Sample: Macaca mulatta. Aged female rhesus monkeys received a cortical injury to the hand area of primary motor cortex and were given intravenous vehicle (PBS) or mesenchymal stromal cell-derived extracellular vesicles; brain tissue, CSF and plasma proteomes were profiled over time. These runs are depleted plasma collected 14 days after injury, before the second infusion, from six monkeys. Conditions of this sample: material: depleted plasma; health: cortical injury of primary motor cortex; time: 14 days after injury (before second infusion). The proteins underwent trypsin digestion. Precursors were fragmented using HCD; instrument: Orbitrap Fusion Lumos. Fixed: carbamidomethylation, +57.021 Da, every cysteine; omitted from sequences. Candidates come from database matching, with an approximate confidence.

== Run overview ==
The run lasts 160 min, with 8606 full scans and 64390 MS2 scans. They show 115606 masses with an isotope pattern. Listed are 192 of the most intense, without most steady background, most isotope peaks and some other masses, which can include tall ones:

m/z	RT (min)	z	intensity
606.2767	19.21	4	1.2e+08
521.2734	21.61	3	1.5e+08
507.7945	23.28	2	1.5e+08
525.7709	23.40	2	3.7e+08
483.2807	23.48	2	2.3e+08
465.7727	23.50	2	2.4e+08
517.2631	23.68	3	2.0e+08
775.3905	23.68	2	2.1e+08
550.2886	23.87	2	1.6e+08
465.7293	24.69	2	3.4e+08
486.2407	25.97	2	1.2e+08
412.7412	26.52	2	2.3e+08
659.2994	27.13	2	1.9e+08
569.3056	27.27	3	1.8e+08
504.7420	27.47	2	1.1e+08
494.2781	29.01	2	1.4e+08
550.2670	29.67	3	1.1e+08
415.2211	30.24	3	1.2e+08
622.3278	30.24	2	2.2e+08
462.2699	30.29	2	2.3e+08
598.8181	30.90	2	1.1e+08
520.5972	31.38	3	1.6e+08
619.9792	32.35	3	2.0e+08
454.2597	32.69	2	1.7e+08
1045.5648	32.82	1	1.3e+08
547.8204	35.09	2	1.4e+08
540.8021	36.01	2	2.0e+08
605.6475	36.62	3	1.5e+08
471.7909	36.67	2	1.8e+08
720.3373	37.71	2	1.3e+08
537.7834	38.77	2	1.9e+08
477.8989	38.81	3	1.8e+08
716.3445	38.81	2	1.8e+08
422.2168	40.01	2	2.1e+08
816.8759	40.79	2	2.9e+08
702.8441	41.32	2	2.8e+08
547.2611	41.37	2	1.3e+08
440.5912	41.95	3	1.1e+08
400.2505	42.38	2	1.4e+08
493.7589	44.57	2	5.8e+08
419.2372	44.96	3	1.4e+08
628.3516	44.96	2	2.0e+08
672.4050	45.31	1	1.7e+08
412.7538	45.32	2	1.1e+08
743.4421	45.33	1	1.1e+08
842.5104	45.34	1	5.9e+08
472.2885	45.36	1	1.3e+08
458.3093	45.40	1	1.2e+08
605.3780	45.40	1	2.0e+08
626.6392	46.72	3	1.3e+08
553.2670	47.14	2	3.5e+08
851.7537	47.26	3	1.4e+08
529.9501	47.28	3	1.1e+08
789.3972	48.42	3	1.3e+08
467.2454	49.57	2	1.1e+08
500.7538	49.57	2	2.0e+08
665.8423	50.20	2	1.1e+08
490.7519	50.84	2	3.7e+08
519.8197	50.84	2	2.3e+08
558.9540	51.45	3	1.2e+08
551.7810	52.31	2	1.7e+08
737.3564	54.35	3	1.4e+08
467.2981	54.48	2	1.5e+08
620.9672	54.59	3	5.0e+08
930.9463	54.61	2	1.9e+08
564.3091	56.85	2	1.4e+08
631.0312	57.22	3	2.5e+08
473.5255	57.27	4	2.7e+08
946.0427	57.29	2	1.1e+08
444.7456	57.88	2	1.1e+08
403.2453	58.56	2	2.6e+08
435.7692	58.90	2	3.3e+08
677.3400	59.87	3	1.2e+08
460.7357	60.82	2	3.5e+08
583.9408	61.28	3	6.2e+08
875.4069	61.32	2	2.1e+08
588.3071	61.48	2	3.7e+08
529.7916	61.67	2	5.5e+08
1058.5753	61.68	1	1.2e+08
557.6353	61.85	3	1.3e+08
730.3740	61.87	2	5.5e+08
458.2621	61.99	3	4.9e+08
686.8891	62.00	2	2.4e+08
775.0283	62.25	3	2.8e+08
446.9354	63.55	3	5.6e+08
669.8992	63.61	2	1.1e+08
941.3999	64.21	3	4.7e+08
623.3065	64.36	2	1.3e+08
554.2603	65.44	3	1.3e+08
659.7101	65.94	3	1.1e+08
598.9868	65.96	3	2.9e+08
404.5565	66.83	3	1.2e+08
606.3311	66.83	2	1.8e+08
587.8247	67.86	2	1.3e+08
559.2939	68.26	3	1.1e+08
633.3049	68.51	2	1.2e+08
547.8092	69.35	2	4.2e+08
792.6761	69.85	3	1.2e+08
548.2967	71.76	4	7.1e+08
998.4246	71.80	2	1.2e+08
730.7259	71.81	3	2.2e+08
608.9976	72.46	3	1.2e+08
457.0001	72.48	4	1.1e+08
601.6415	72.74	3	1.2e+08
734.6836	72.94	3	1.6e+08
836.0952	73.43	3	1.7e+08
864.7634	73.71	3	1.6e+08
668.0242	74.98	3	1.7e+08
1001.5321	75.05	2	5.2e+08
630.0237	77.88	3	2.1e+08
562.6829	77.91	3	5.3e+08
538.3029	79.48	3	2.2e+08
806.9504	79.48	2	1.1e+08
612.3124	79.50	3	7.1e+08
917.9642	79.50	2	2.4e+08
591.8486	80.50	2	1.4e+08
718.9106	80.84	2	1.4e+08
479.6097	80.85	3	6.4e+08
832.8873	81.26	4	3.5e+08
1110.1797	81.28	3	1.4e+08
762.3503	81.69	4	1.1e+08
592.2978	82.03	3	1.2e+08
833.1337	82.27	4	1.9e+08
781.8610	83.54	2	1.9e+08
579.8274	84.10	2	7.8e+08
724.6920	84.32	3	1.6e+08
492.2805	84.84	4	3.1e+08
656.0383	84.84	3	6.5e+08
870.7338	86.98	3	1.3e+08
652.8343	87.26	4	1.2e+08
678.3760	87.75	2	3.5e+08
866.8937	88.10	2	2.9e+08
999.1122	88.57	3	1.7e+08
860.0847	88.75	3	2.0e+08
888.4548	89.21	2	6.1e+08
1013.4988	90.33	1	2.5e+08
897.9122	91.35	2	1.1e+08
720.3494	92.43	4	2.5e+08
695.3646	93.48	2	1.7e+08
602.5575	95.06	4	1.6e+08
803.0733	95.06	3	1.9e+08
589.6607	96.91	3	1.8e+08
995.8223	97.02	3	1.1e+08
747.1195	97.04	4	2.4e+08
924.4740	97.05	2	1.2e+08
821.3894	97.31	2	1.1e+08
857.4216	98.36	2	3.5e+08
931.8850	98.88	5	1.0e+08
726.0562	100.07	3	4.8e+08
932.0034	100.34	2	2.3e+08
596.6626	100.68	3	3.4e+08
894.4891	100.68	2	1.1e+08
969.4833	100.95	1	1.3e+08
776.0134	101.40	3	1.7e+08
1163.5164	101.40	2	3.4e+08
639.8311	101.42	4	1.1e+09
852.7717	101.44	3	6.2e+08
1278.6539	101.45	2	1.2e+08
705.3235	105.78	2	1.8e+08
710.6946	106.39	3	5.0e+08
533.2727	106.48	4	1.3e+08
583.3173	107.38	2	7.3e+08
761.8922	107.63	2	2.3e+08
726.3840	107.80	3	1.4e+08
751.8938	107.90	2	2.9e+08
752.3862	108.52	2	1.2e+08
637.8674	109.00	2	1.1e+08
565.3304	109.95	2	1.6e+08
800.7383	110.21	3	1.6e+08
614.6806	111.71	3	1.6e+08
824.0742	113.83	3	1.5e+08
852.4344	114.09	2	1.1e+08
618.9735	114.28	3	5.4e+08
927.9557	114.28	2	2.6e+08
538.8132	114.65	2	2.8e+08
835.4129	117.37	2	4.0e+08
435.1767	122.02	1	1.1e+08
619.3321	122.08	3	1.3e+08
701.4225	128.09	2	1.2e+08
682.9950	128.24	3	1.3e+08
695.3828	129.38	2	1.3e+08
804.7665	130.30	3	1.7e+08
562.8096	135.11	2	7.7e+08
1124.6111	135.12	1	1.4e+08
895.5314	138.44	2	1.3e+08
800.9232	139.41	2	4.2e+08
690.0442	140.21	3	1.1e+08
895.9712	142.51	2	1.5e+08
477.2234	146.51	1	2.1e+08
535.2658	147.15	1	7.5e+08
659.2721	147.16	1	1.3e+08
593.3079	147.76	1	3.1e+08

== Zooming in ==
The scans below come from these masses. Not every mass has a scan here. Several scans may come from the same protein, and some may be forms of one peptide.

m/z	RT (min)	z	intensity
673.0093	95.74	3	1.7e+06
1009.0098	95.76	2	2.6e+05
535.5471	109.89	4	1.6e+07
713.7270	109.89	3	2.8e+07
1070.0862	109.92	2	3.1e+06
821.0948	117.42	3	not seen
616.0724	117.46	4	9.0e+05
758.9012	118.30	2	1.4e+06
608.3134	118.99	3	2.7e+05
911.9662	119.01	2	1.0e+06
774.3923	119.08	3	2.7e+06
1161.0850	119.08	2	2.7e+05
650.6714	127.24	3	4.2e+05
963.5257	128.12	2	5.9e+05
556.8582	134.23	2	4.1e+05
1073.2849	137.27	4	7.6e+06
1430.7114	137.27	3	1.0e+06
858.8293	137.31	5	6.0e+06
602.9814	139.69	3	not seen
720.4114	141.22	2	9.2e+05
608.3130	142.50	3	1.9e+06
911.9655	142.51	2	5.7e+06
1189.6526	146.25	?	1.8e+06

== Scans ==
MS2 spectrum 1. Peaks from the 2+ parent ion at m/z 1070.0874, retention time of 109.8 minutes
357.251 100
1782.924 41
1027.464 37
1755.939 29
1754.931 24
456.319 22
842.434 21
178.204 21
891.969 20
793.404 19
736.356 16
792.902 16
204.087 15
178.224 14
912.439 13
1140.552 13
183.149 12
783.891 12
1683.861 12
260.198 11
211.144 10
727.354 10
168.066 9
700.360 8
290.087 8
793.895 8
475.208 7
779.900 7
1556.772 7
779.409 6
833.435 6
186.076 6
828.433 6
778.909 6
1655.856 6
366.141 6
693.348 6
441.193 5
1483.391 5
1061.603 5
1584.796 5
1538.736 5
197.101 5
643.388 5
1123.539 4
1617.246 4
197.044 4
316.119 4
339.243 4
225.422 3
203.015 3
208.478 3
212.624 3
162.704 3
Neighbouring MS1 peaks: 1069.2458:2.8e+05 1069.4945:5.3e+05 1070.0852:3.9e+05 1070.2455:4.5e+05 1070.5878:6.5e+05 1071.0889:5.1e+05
Plausible peptides: {"GRTCPKPDDLPFSIVVPLK": "99%"}
Source protein: Beta-2-glycoprotein 1 (EGK_08894, G7NJA8)
Peak assignments: 183.149: int. LP-CO; 197.101: b2-NH3; 211.144: int. LP; 260.198: y2; 339.243: y3-H2O; 357.251: y3; 456.319: y4; 475.208: b4; 643.388: int. PFSIVV; 700.360: b6; 727.354: b13-H2O 2+; 736.356: b13 2+; 783.891: b14-H2O 2+; 792.902: b14 2+; 793.404: b14 2+ iso1; 833.435: b15-H2O 2+; 842.434: b15 2+; 891.969: b16 2+; 912.439: b8; 1027.464: b9; 1140.552: b10; 1584.796: b14; 1655.856: a15; 1683.861: b15; 1754.931: a16; 1755.939: a16 iso1; 1782.924: b16

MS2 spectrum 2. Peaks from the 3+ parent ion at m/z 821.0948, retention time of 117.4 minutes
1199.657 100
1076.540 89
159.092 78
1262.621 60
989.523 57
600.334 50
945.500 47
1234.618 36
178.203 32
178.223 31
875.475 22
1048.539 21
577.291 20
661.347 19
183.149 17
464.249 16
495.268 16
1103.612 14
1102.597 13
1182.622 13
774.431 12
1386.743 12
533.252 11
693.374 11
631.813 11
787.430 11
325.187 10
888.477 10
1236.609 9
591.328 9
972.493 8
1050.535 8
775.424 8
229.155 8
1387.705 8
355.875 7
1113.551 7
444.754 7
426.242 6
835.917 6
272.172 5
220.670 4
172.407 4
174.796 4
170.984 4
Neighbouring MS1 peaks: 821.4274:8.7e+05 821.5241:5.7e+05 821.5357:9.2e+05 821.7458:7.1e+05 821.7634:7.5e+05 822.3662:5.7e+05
Plausible peptides: {"RFICPLTGMWPINTLKCTPR": "99%"}
Source protein: Beta-2-glycoprotein 1 (EGK_08894, G7NJA8)
Peak assignments: 159.092: immonium W; 272.172: y2; 325.187: int. PIN; 464.249: b8-H2O 2+; 495.268: y8 2+; 533.252: y4; 577.291: b4; 591.328: y10-H2O 2+; 600.334: y10 2+; 631.813: b10 2+; 661.347: y5; 693.374: y11 2+; 774.431: y6; 787.430: b6; 835.917: b14-NH3 2+; 875.475: y7; 888.477: b7; 945.500: b8; 972.493: y8-NH3; 989.523: y8; 1048.539: a9; 1076.540: b9; 1102.597: y9; 1199.657: y10; 1234.618: a10; 1262.621: b10

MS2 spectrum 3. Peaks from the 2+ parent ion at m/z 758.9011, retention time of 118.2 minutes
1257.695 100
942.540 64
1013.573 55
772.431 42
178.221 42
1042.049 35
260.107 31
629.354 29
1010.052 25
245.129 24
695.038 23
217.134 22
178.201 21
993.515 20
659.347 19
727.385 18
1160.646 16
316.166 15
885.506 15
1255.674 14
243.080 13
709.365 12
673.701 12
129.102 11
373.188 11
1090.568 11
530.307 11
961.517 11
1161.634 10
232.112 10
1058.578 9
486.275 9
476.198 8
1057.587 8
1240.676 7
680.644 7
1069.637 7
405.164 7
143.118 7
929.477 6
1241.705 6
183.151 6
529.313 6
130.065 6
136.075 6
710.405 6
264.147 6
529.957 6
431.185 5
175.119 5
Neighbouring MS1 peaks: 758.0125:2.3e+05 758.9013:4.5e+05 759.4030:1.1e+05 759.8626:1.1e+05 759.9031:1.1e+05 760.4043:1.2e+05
Plausible peptides: {"VCPFAGILE(me)NGAVR": "45%", "VCPFAGILENGAVR(me)": "15%", "none of these": "40%"}
The peaks do not settle the modification site.
Source protein: Beta-2-glycoprotein 1 (EGK_08894, G7NJA8), if the peptide is right
Peak assignments (best match): 175.119: y1; 217.134: int. PF-CO; 232.112: a2; 245.129: int. PF; 260.107: b2; 316.166: int. PFA; 373.188: int. PFAG; 476.198: int. CPFA; 486.275: int. PFAGI; 629.354: y12 2+; 659.347: y6; 709.365: y13 2+; 772.431: y7; 885.506: y8; 942.540: y9; 1013.573: y10; 1160.646: y11; 1240.676: y12-NH3; 1257.695: y12

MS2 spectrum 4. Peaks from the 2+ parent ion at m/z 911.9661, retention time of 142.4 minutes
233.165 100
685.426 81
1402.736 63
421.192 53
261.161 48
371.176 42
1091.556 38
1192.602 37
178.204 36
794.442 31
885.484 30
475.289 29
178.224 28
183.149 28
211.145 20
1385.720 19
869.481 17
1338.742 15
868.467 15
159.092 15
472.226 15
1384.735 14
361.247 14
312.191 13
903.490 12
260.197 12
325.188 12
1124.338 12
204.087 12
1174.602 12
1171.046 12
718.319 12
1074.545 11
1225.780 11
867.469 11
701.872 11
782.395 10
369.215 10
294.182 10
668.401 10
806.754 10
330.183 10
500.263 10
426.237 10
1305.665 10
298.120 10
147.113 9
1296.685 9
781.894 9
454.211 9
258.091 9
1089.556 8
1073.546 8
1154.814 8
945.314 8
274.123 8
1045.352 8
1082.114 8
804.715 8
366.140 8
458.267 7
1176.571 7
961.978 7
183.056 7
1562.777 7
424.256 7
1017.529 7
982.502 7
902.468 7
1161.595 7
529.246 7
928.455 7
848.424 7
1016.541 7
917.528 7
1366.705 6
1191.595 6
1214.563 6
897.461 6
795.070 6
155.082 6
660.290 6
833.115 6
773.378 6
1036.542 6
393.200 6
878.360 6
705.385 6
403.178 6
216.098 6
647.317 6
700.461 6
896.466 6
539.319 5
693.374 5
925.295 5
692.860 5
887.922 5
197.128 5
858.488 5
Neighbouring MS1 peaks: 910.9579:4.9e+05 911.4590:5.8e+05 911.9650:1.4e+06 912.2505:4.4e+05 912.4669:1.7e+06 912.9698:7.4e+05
Plausible peptides: {"FICPLTGMW(diox)PINTLK": "90%"}
Source protein: Beta-2-glycoprotein 1 (EGK_08894, G7NJA8)
Peak assignments: 147.113: y1; 159.092: immonium W; 183.149: int. PL-CO; 211.145: int. PL; 216.098: int. NT; 233.165: a2; 258.091: int. CP; 260.197: y2; 261.161: b2; 274.123: int. IC; 294.182: int. PLT-H2O; 312.191: int. PLT; 325.188: int. PIN; 361.247: y3; 369.215: int. PLTG; 371.176: int. ICP; 393.200: a3; 403.178: b3-H2O; 421.192: b3; 426.237: int. PINT; 458.267: y4-NH3; 472.226: int. CPLT; 475.289: y4; 539.319: int. PINTL; 668.401: y6-NH3; 685.426: y6; 692.860: y12-H2O 2+; 693.374: y12-NH3 2+; 701.872: y12 2+; 718.319: int. PLTGMW(diox); 773.378: y13-NH3 2+; 781.894: y13 2+; 782.395: y13 2+ iso1; 885.484: y7-H2O; 903.490: y7; 1016.541: y8-H2O; 1073.546: y9-H2O; 1074.545: y9-NH3; 1091.556: y9; 1174.602: y10-H2O; 1192.602: y10; 1305.665: y11; 1384.735: y12-H2O; 1385.720: y12-NH3; 1402.736: y12; 1562.777: y13

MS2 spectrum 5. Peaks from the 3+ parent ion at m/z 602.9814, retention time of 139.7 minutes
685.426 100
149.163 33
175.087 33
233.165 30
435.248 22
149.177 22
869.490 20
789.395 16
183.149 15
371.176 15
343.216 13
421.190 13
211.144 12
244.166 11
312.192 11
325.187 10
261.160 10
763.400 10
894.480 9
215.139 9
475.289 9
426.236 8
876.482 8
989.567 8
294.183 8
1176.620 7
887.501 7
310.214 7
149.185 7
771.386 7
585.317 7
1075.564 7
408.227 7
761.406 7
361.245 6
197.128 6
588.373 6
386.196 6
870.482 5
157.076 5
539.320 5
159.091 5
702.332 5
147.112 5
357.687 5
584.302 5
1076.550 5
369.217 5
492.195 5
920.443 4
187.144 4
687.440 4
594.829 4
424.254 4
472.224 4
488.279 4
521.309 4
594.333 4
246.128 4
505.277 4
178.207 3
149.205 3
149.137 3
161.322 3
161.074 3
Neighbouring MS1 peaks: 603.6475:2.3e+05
Compared with scan 4, this peptide measures about 16.00 Da lighter. Recurring here: that scan's b2, b3, y1, y3, y4 and y6. Shifted by that mass: scan 4's y7 to 887.501, y9 to 1075.564, y10 to 1176.620.
Plausible peptides: {"FICPLTGMW(ox)PINTLK": "85%", "FICPLTGM(ox)WPINTLK": "15%"}
The peaks do not settle the modification site.
Source protein: Beta-2-glycoprotein 1 (EGK_08894, G7NJA8)
Peak assignments (best match): 147.112: y1; 159.091: immonium W; 183.149: int. PL-CO; 187.144: int. LT-CO; 197.128: int. LT-H2O; 211.144: int. PL; 215.139: int. LT; 233.165: a2; 261.160: b2; 294.183: int. PLT-H2O; 312.192: int. PLT; 325.187: int. PIN; 343.216: y6 2+; 361.245: y3; 369.217: int. PLTG; 371.176: int. ICP; 421.190: b3; 426.236: int. PINT; 435.248: y7-H2O 2+; 472.224: int. CPLT; 475.289: y4; 492.195: int. TGMW(ox); 539.320: int. PINTL; 588.373: y5; 685.426: y6; 702.332: int. PLTGMW(ox); 761.406: a7; 771.386: b7-H2O; 789.395: b7; 869.490: y7-H2O; 870.482: y7-NH3; 887.501: y7; 920.443: b8; 1075.564: y9; 1176.620: y10

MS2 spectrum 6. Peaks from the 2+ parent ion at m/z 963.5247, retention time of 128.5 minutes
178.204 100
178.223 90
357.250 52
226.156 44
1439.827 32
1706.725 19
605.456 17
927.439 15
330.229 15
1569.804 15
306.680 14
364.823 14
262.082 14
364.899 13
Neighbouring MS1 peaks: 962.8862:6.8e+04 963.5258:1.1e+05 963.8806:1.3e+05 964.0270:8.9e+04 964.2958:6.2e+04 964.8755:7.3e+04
Relative to scan 1, this peptide measures about 213.13 Da lighter. Shared peaks include scan 1's y3. Shifted by that mass: that scan's b4 to 262.082 (b2 here), b10 to 927.439 (b8 here), b16 to 1569.804 (b14 here).
Plausible peptides: {"TCPKPDDLPFSIVVPLK": "90%"}
Source protein: Beta-2-glycoprotein 1 (EGK_08894, G7NJA8)
Peak assignments: 262.082: b2; 357.250: y3; 927.439: b8; 1439.827: y13; 1569.804: b14

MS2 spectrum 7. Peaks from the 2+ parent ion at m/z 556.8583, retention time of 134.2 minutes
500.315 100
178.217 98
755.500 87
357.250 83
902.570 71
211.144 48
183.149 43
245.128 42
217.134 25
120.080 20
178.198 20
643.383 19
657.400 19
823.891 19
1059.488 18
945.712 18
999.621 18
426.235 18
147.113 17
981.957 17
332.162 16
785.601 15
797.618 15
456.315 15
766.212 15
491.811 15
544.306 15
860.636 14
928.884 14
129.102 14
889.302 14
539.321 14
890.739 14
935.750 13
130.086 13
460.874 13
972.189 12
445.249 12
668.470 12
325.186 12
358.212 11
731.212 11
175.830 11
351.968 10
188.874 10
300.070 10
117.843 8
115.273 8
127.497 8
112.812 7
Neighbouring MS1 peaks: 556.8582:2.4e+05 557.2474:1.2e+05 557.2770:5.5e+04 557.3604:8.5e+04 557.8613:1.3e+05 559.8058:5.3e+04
Against scan 1, the neutral mass is about 1026.46 Da lighter. The peaks in common include scan 1's y3 and y4. Shifted by that mass: that scan's b15 to 657.400 (b6 here).
Plausible peptides: {"LPFSIVVPLK": "99%"}
Source protein: Beta-2-glycoprotein 1 (EGK_08894, G7NJA8)
Peak assignments: 120.080: immonium F; 129.102: y1-H2O; 130.086: y1-NH3; 147.113: y1; 183.149: a2; 211.144: b2; 217.134: int. PF-CO; 245.128: int. PF; 332.162: int. PFS; 357.250: y3; 358.212: b3; 456.315: y4; 500.315: y9 2+; 643.383: int. PFSIVV; 657.400: b6; 668.470: y6; 755.500: y7; 902.570: y8; 999.621: y9

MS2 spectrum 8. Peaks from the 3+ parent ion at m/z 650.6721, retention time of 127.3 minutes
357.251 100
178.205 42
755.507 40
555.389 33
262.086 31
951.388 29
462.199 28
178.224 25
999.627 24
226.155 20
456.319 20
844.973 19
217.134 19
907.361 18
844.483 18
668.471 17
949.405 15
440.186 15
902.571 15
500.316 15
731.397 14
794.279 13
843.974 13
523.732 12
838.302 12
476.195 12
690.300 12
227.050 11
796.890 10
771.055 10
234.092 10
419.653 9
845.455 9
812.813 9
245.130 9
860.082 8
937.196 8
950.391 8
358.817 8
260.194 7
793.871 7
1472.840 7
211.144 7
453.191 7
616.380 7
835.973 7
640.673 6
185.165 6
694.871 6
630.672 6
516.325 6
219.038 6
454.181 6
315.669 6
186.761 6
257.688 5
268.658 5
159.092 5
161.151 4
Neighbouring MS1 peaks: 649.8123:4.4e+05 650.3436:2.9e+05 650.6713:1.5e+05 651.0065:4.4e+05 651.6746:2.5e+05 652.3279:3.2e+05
Compared with scan 6, the neutral mass is about 23.96 Da heavier. Recurring here: scan 6's b2 and y3. Shifted by that mass: that scan's b8 to 951.388.
Plausible peptides: {"TCPKPDDLPFSIVVPLK + an aluminium ion in place of three protons (+23.958 Da) (site open)": "90%"}
Source protein: Beta-2-glycoprotein 1 (EGK_08894, G7NJA8)
Peak assignments: 211.144: int. LP; 217.134: int. PF-CO; 226.155: int. PK; 234.092: a2; 245.130: int. PF; 260.194: y2; 262.086: b2; 357.251: y3; 419.653: b7 2+; 456.319: y4; 476.195: b8 2+; 500.316: y9 2+; 555.389: y5; 668.471: y6; 755.507: y7; 838.302: b7; 844.973: y15 2+; 902.571: y8; 951.388: b8; 999.627: y9

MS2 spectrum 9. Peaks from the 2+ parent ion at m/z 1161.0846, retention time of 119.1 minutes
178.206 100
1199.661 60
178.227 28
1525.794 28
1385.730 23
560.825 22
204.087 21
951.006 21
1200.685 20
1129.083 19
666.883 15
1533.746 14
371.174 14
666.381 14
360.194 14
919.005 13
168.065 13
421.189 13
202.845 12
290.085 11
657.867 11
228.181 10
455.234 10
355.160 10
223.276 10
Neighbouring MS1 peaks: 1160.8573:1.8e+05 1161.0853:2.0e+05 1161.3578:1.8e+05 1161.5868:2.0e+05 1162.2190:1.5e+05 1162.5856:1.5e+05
Plausible peptides: {"FICPLTGM(ox)WPINTLKCTPR": "60%", "none of these": "40%"}
Source protein: Beta-2-glycoprotein 1 (EGK_08894, G7NJA8), if the peptide is right
Peak assignments: 371.174: int. ICP; 421.189: b3; 951.006: y16 2+; 1129.083: prec-CH4SO 2+; 1199.661: y10; 1385.730: y11; 1525.794: y13-CH4SO

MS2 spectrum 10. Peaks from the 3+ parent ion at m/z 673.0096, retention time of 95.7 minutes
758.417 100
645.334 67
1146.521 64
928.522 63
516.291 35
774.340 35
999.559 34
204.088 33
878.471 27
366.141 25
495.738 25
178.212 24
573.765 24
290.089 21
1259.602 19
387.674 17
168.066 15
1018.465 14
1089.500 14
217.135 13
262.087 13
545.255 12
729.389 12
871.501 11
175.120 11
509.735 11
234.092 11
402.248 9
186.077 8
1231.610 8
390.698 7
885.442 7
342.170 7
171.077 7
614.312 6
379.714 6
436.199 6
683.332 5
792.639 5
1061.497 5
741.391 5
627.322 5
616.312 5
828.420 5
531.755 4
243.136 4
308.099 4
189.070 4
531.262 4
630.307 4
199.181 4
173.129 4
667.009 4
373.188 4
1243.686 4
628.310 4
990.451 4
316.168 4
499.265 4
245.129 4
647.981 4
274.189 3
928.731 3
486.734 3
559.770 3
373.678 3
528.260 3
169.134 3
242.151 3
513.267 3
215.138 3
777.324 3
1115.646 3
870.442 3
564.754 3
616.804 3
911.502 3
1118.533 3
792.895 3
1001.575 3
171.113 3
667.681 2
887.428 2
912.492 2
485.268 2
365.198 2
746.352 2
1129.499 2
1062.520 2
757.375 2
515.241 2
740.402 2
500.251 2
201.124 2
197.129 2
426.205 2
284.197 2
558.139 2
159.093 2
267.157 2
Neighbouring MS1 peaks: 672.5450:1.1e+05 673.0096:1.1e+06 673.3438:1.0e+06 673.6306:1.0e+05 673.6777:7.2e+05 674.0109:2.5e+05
Plausible peptides: {"CTPRVCPFAGILENGAVR": "99%"}
Source protein: Beta-2-glycoprotein 1 (EGK_08894, G7NJA8)
Peak assignments: 171.113: int. GI; 175.120: y1; 215.138: int. LE-CO; 217.135: int. PF-CO; 234.092: a2; 242.151: int. AGI; 243.136: int. LE; 245.129: int. PF; 262.087: b2; 274.189: y2; 284.197: int. GIL; 316.168: int. PFA; 373.188: int. PFAG; 379.714: y7 2+; 387.674: b6 2+; 402.248: y4; 436.199: b7 2+; 499.265: y5-NH3; 509.735: b8 2+; 515.241: b4; 516.291: y5; 545.255: b9 2+; 564.754: b10-H2O 2+; 573.765: b10 2+; 614.312: b5; 627.322: y6-H2O; 628.310: y6-NH3; 630.307: b11 2+; 645.334: y6; 667.009: prec-H2O 3+; 740.402: y7-H2O; 741.391: y7-NH3; 758.417: y7; 774.340: b6; 871.501: y8; 878.471: y16 2+; 911.502: y9-NH3; 928.522: y9; 999.559: y10; 1018.465: b8; 1089.500: b9; 1118.533: a10; 1129.499: b10-NH3; 1146.521: b10; 1231.610: a11; 1243.686: y12; 1259.602: b11

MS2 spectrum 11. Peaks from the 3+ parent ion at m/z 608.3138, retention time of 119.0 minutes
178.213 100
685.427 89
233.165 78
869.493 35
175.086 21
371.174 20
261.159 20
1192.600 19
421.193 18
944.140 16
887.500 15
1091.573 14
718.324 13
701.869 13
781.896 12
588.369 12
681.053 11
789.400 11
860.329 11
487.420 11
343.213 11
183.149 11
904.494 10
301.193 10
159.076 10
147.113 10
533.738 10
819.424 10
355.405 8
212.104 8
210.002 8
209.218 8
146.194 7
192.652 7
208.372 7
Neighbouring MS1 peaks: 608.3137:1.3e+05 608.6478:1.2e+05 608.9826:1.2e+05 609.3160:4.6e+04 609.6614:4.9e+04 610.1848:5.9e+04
Relative to scan 5, this peptide measures about 16.00 Da heavier. Shared peaks include that scan's b2, b3, b7, y1, y5, y6, y6 2+ and y7. Shifted by that mass: that scan's y9 to 1091.573, y10 to 1192.600.
Plausible peptides: {"FICPLTGM(ox)W(ox)PINTLK": "90%"}
Source protein: Beta-2-glycoprotein 1 (EGK_08894, G7NJA8)
Peak assignments: 147.113: y1; 159.076: int. TG; 233.165: a2; 261.159: b2; 343.213: y6 2+; 371.174: int. ICP; 421.193: b3; 588.369: y5; 685.427: y6; 701.869: y12 2+; 718.324: int. PLTGM(ox)W(ox); 781.896: y13 2+; 789.400: b7; 869.493: y7-H2O; 887.500: y7; 1091.573: y9; 1192.600: y10

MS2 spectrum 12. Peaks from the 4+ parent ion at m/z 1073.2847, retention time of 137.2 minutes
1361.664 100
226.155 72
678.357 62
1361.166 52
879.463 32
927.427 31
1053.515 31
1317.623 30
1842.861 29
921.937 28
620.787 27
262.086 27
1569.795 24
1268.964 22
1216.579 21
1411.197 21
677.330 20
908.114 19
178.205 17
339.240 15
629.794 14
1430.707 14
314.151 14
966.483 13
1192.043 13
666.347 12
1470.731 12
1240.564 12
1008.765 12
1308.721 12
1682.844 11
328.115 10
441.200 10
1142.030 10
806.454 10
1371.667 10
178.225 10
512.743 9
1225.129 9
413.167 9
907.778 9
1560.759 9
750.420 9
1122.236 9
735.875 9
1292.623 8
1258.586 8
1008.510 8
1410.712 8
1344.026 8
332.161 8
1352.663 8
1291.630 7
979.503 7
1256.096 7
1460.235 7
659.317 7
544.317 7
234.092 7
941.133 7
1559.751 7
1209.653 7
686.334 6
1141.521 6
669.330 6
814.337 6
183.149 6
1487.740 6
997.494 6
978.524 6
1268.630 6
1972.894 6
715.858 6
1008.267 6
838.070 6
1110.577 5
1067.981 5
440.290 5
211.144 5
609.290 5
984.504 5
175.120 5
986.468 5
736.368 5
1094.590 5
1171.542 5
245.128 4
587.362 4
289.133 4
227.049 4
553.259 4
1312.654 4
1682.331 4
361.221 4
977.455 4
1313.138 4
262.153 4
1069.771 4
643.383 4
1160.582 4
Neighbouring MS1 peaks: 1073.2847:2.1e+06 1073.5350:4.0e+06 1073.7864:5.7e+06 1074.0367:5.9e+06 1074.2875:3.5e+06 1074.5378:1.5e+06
Against scan 6, this peptide measures about 2364.07 Da heavier. The peaks in common include that scan's b2, b8 and b14.
Plausible peptides: {"TCPKPDDLPFSIVVPLKTFYEPGEEITYSCKPGYVSR": "99%"}
Source protein: Beta-2-glycoprotein 1 (EGK_08894, G7NJA8)
Peak assignments: 175.120: y1; 183.149: int. LP-CO; 211.144: int. LP; 226.155: int. PK; 234.092: a2; 245.128: y2-NH3; 262.086: b2; 262.153: y2; 289.133: int. CK; 314.151: int. PFS-H2O; 328.115: int. PDD; 332.161: int. PFS; 339.240: int. PLK; 361.221: y3; 413.167: int. EPGE; 440.290: int. PLKT; 441.200: int. PDDL; 512.743: b9 2+; 544.317: int. PFSIV; 553.259: int. PKPDD; 620.787: b11-H2O 2+; 629.794: b11 2+; 643.383: int. PFSIVV; 659.317: y11 2+; 666.347: int. PKPDDL; 677.330: b12-H2O 2+; 678.357: y6; 686.334: b12 2+; 715.858: y12 2+; 735.875: b13 2+; 750.420: int. PLKTFY; 806.454: y7; 814.337: b7; 907.778: y23 3+; 908.114: y23 3+ iso1; 921.937: y16 2+; 927.427: b8; 966.483: y8; 977.455: y17-H2O 2+; 986.468: y17 2+; 1053.515: y9; 1067.981: y18 2+; 1141.521: y19 2+; 1142.030: y19 2+ iso1; 1171.542: b10; 1192.043: y20 2+; 1216.579: y10; 1240.564: b11-H2O; 1256.096: y21 2+; 1258.586: b11; 1268.630: y33 3+; 1268.964: y33 3+ iso1; 1312.654: y22 2+; 1317.623: y11; 1352.663: y23-NH3 2+; 1361.166: y23 2+; 1361.664: y23 2+ iso1; 1371.667: b12; 1410.712: y24 2+; 1430.707: y12; 1460.235: y25 2+; 1470.731: b13; 1559.751: y13; 1560.759: y13 iso1; 1569.795: b14; 1682.331: y29 2+; 1682.844: y29 2+ iso1; 1842.861: y16

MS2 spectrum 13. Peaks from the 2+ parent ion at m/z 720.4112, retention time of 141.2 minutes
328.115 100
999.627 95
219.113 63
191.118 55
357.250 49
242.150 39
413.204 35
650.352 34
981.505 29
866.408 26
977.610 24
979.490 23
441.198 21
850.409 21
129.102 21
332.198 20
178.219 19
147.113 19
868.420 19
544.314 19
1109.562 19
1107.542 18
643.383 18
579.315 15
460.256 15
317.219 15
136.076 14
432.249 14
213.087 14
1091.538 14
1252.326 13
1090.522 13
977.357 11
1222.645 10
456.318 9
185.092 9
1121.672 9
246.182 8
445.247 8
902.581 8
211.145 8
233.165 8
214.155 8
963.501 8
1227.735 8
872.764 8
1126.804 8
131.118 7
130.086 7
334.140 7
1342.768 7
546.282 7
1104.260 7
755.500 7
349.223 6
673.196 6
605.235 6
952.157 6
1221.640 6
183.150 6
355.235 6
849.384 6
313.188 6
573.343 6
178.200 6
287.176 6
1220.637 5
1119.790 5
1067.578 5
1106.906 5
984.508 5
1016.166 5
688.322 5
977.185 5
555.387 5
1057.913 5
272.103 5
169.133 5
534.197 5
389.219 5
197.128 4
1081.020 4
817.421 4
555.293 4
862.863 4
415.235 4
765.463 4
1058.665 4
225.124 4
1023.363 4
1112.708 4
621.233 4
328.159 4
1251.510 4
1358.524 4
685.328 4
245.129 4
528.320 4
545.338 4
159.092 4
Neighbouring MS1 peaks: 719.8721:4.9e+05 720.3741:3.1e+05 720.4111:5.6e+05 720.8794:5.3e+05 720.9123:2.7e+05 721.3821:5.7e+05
Against scan 7, the neutral mass is about 327.11 Da heavier. Shared peaks include that scan's y1, y3, y4, y7, y8 and y9. Moved by the same mass: that scan's b3 to 685.328 (b6 here), b6 to 984.508 (b9 here).
Plausible peptides: {"PDDLPFSIVVPLK": "99%"}
Source protein: Beta-2-glycoprotein 1 (EGK_08894, G7NJA8)
Peak assignments: 129.102: y1-H2O; 130.086: y1-NH3; 147.113: y1; 185.092: a2; 213.087: b2; 328.115: b3; 357.250: y3; 413.204: a4; 441.198: b4; 445.247: int. LPFS; 456.318: y4; 544.314: int. PFSIV; 555.387: y5; 643.383: int. PFSIVV; 685.328: b6; 755.500: y7; 902.581: y8; 984.508: b9; 999.627: y9; 1112.708: y10; 1227.735: y11; 1342.768: y12

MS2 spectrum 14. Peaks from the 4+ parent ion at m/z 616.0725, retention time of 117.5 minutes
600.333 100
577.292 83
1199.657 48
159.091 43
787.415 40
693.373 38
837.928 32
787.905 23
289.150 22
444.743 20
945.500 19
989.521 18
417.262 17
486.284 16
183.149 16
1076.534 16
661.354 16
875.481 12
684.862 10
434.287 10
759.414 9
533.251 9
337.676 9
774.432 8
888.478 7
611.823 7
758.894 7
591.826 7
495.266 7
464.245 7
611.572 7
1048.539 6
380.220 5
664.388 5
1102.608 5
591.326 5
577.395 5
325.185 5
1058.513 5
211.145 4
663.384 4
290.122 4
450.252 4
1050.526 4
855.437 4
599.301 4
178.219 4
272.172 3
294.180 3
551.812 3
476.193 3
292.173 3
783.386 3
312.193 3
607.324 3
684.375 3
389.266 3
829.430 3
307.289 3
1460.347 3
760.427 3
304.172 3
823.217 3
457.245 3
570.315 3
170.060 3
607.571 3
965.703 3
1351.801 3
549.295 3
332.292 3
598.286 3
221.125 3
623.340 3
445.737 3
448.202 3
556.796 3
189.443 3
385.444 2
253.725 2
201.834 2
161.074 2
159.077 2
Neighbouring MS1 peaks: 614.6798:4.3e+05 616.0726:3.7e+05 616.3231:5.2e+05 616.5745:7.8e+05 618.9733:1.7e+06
Same neutral mass as scan 2, in a different charge state and at about the same time. Shared peaks include scan 2's y6, y7, y8, y8 2+, y9, y10, y10 2+ and y11 2+.
Plausible peptides: {"RFICPLTGMWPINTLKCTPR": "99%"}
Source protein: Beta-2-glycoprotein 1 (EGK_08894, G7NJA8)
Peak assignments: 159.077: int. TG; 159.091: immonium W; 183.149: int. PL-CO; 211.145: int. PL; 272.172: y2; 289.150: b4 2+; 294.180: int. PLT-H2O; 312.193: int. PLT; 325.185: int. PIN; 337.676: b5 2+; 389.266: a3; 417.262: b3; 444.743: b7 2+; 464.245: b8-H2O 2+; 495.266: y8 2+; 533.251: y4; 549.295: a4; 551.812: y9 2+; 577.292: b4; 591.326: y10-H2O 2+; 591.826: y10-H2O 2+ iso1; 600.333: y10 2+; 611.572: prec-H2O 4+; 611.823: prec-NH3 4+; 684.862: y11-NH3 2+; 693.373: y11 2+; 758.894: y12 2+; 774.432: y6; 837.928: y14 2+; 875.481: y7; 888.478: b7; 945.500: b8; 989.521: y8; 1048.539: a9; 1076.534: b9; 1102.608: y9; 1199.657: y10

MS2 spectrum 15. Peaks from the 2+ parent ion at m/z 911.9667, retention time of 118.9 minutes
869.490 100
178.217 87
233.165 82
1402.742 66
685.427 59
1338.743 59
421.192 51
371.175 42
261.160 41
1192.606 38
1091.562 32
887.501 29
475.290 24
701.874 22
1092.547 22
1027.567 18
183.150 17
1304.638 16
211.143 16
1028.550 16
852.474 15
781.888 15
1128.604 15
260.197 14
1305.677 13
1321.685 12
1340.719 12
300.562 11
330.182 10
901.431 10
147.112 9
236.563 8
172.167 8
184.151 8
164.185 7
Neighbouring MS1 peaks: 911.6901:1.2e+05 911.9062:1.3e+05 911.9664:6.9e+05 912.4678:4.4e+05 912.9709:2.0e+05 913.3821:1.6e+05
The same neutral mass as scan 11, at another charge and at about the same time. Shared peaks include that scan's b3, y1, y6, y7, y9, y10, y12 2+ and y13 2+.
Plausible peptides: {"FICPLTGM(ox)W(ox)PINTLK": "75%", "none of these": "25%"}
Source protein: Beta-2-glycoprotein 1 (EGK_08894, G7NJA8), if the peptide is right
Peak assignments: 147.112: y1; 183.150: int. PL-CO; 211.143: int. PL; 233.165: a2; 260.197: y2; 261.160: b2; 371.175: int. ICP; 421.192: b3; 475.290: y4; 685.427: y6; 701.874: y12 2+; 781.888: y13 2+; 869.490: y7-H2O; 887.501: y7; 1091.562: y9; 1128.604: y10-CH4SO; 1192.606: y10; 1305.677: y11; 1338.743: y12-CH4SO; 1402.742: y12

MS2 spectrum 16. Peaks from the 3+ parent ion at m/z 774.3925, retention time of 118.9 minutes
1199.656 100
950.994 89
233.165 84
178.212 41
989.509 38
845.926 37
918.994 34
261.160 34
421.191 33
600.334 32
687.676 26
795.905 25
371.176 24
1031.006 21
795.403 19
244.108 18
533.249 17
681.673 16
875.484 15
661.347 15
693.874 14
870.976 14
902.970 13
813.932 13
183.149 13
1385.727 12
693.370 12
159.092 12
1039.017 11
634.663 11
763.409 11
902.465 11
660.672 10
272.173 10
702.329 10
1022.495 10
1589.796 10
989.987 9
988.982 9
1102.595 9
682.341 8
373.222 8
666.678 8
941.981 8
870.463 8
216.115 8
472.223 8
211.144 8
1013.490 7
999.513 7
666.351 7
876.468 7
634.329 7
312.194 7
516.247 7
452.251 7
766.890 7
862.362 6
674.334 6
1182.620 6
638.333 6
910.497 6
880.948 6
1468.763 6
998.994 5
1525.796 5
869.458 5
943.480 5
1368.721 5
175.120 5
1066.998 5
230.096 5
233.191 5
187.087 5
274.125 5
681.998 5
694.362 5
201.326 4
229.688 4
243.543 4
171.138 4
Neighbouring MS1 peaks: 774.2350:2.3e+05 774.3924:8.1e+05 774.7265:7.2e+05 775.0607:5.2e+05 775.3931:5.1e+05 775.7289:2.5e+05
Compared with scan 11, the neutral mass is about 498.24 Da heavier. The peaks in common include scan 11's b2 and b3. Shifted by that mass, divided by the ion's charge: that scan's y7 to 1385.727 (y11 here), y9 to 1589.796 (y13 here), y12 2+ to 950.994 (y16 2+ here), y13 2+ to 1031.006 (y17 2+ here).
Plausible peptides: {"FICPLTGM(ox)WPINTLKCTPR": "99%"}
Source protein: Beta-2-glycoprotein 1 (EGK_08894, G7NJA8)
Peak assignments: 159.092: immonium W; 175.120: y1; 183.149: int. PL-CO; 211.144: int. PL; 233.165: a2; 261.160: b2; 272.173: y2; 274.125: int. IC; 312.194: int. PLT; 371.176: int. ICP; 373.222: y3; 421.191: b3; 472.223: int. CPLT; 516.247: int. PLTGM(ox); 533.249: y4; 600.334: y10 2+; 634.329: y16 3+; 634.663: y16 3+ iso1; 661.347: y5; 687.676: y17 3+; 693.370: y11 2+; 693.874: y11 2+ iso1; 702.329: int. PLTGM(ox)W; 766.890: y12 2+; 795.403: y13 2+; 795.905: y13 2+ iso1; 813.932: y14-CH4SO 2+; 845.926: y14 2+; 870.463: y15-CH4SO 2+; 875.484: y7; 902.465: y15 2+; 902.970: y15 2+ iso1; 918.994: y16-CH4SO 2+; 941.981: y16-H2O 2+; 950.994: y16 2+; 989.509: y8; 1022.495: y17-NH3 2+; 1031.006: y17 2+; 1102.595: y9; 1182.620: y10-NH3; 1199.656: y10; 1368.721: y11-NH3; 1385.727: y11; 1525.796: y13-CH4SO; 1589.796: y13

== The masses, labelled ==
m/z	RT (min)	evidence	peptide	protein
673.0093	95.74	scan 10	CTPRVCPFAGILENGAVR	Beta-2-glycoprotein 1 (G7NJA8)
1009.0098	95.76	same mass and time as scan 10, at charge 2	CTPRVCPFAGILENGAVR	Beta-2-glycoprotein 1 (G7NJA8)
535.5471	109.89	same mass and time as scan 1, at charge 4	GRTCPKPDDLPFSIVVPLK	Beta-2-glycoprotein 1 (G7NJA8)
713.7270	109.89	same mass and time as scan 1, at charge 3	GRTCPKPDDLPFSIVVPLK	Beta-2-glycoprotein 1 (G7NJA8)
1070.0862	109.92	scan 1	GRTCPKPDDLPFSIVVPLK	Beta-2-glycoprotein 1 (G7NJA8)
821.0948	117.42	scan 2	RFICPLTGMWPINTLKCTPR	Beta-2-glycoprotein 1 (G7NJA8)
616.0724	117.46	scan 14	RFICPLTGMWPINTLKCTPR	Beta-2-glycoprotein 1 (G7NJA8)
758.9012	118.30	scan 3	VCPFAGILE(me)NGAVR (only a guess)	Beta-2-glycoprotein 1 (G7NJA8), if the peptide is right
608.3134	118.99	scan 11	FICPLTGM(ox)W(ox)PINTLK	Beta-2-glycoprotein 1 (G7NJA8)
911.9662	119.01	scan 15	FICPLTGM(ox)W(ox)PINTLK (uncertain)	Beta-2-glycoprotein 1 (G7NJA8), if the peptide is right
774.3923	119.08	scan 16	FICPLTGM(ox)WPINTLKCTPR	Beta-2-glycoprotein 1 (G7NJA8)
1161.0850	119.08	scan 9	FICPLTGM(ox)WPINTLKCTPR (uncertain)	Beta-2-glycoprotein 1 (G7NJA8), if the peptide is right
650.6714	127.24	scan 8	TCPKPDDLPFSIVVPLK with an aluminium ion in place of three protons (+23.958 Da); the site is not settled	Beta-2-glycoprotein 1 (G7NJA8)
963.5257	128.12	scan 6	TCPKPDDLPFSIVVPLK	Beta-2-glycoprotein 1 (G7NJA8)
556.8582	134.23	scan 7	LPFSIVVPLK	Beta-2-glycoprotein 1 (G7NJA8)
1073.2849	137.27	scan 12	TCPKPDDLPFSIVVPLKTFYEPGEEITYSCKPGYVSR	Beta-2-glycoprotein 1 (G7NJA8)
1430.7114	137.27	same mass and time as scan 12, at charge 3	TCPKPDDLPFSIVVPLKTFYEPGEEITYSCKPGYVSR	Beta-2-glycoprotein 1 (G7NJA8)
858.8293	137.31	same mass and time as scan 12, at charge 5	TCPKPDDLPFSIVVPLKTFYEPGEEITYSCKPGYVSR	Beta-2-glycoprotein 1 (G7NJA8)
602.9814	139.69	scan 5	FICPLTGMW(ox)PINTLK (site uncertain)	Beta-2-glycoprotein 1 (G7NJA8)
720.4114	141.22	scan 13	PDDLPFSIVVPLK	Beta-2-glycoprotein 1 (G7NJA8)
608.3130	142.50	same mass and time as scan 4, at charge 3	FICPLTGMW(diox)PINTLK	Beta-2-glycoprotein 1 (G7NJA8)
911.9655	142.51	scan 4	FICPLTGMW(diox)PINTLK	Beta-2-glycoprotein 1 (G7NJA8)
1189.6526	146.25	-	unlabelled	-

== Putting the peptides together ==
- Scans 1, 2, 4, 5, 6, 7, 8, 10, 11, 12, 13, 14 and 16: 9 peptides of Beta-2-glycoprotein 1 (EGK_08894, G7NJA8). These scans cover residues 20-58 and 63-96 of its 345 residues. Scans 3, 9 and 15 may belong here too.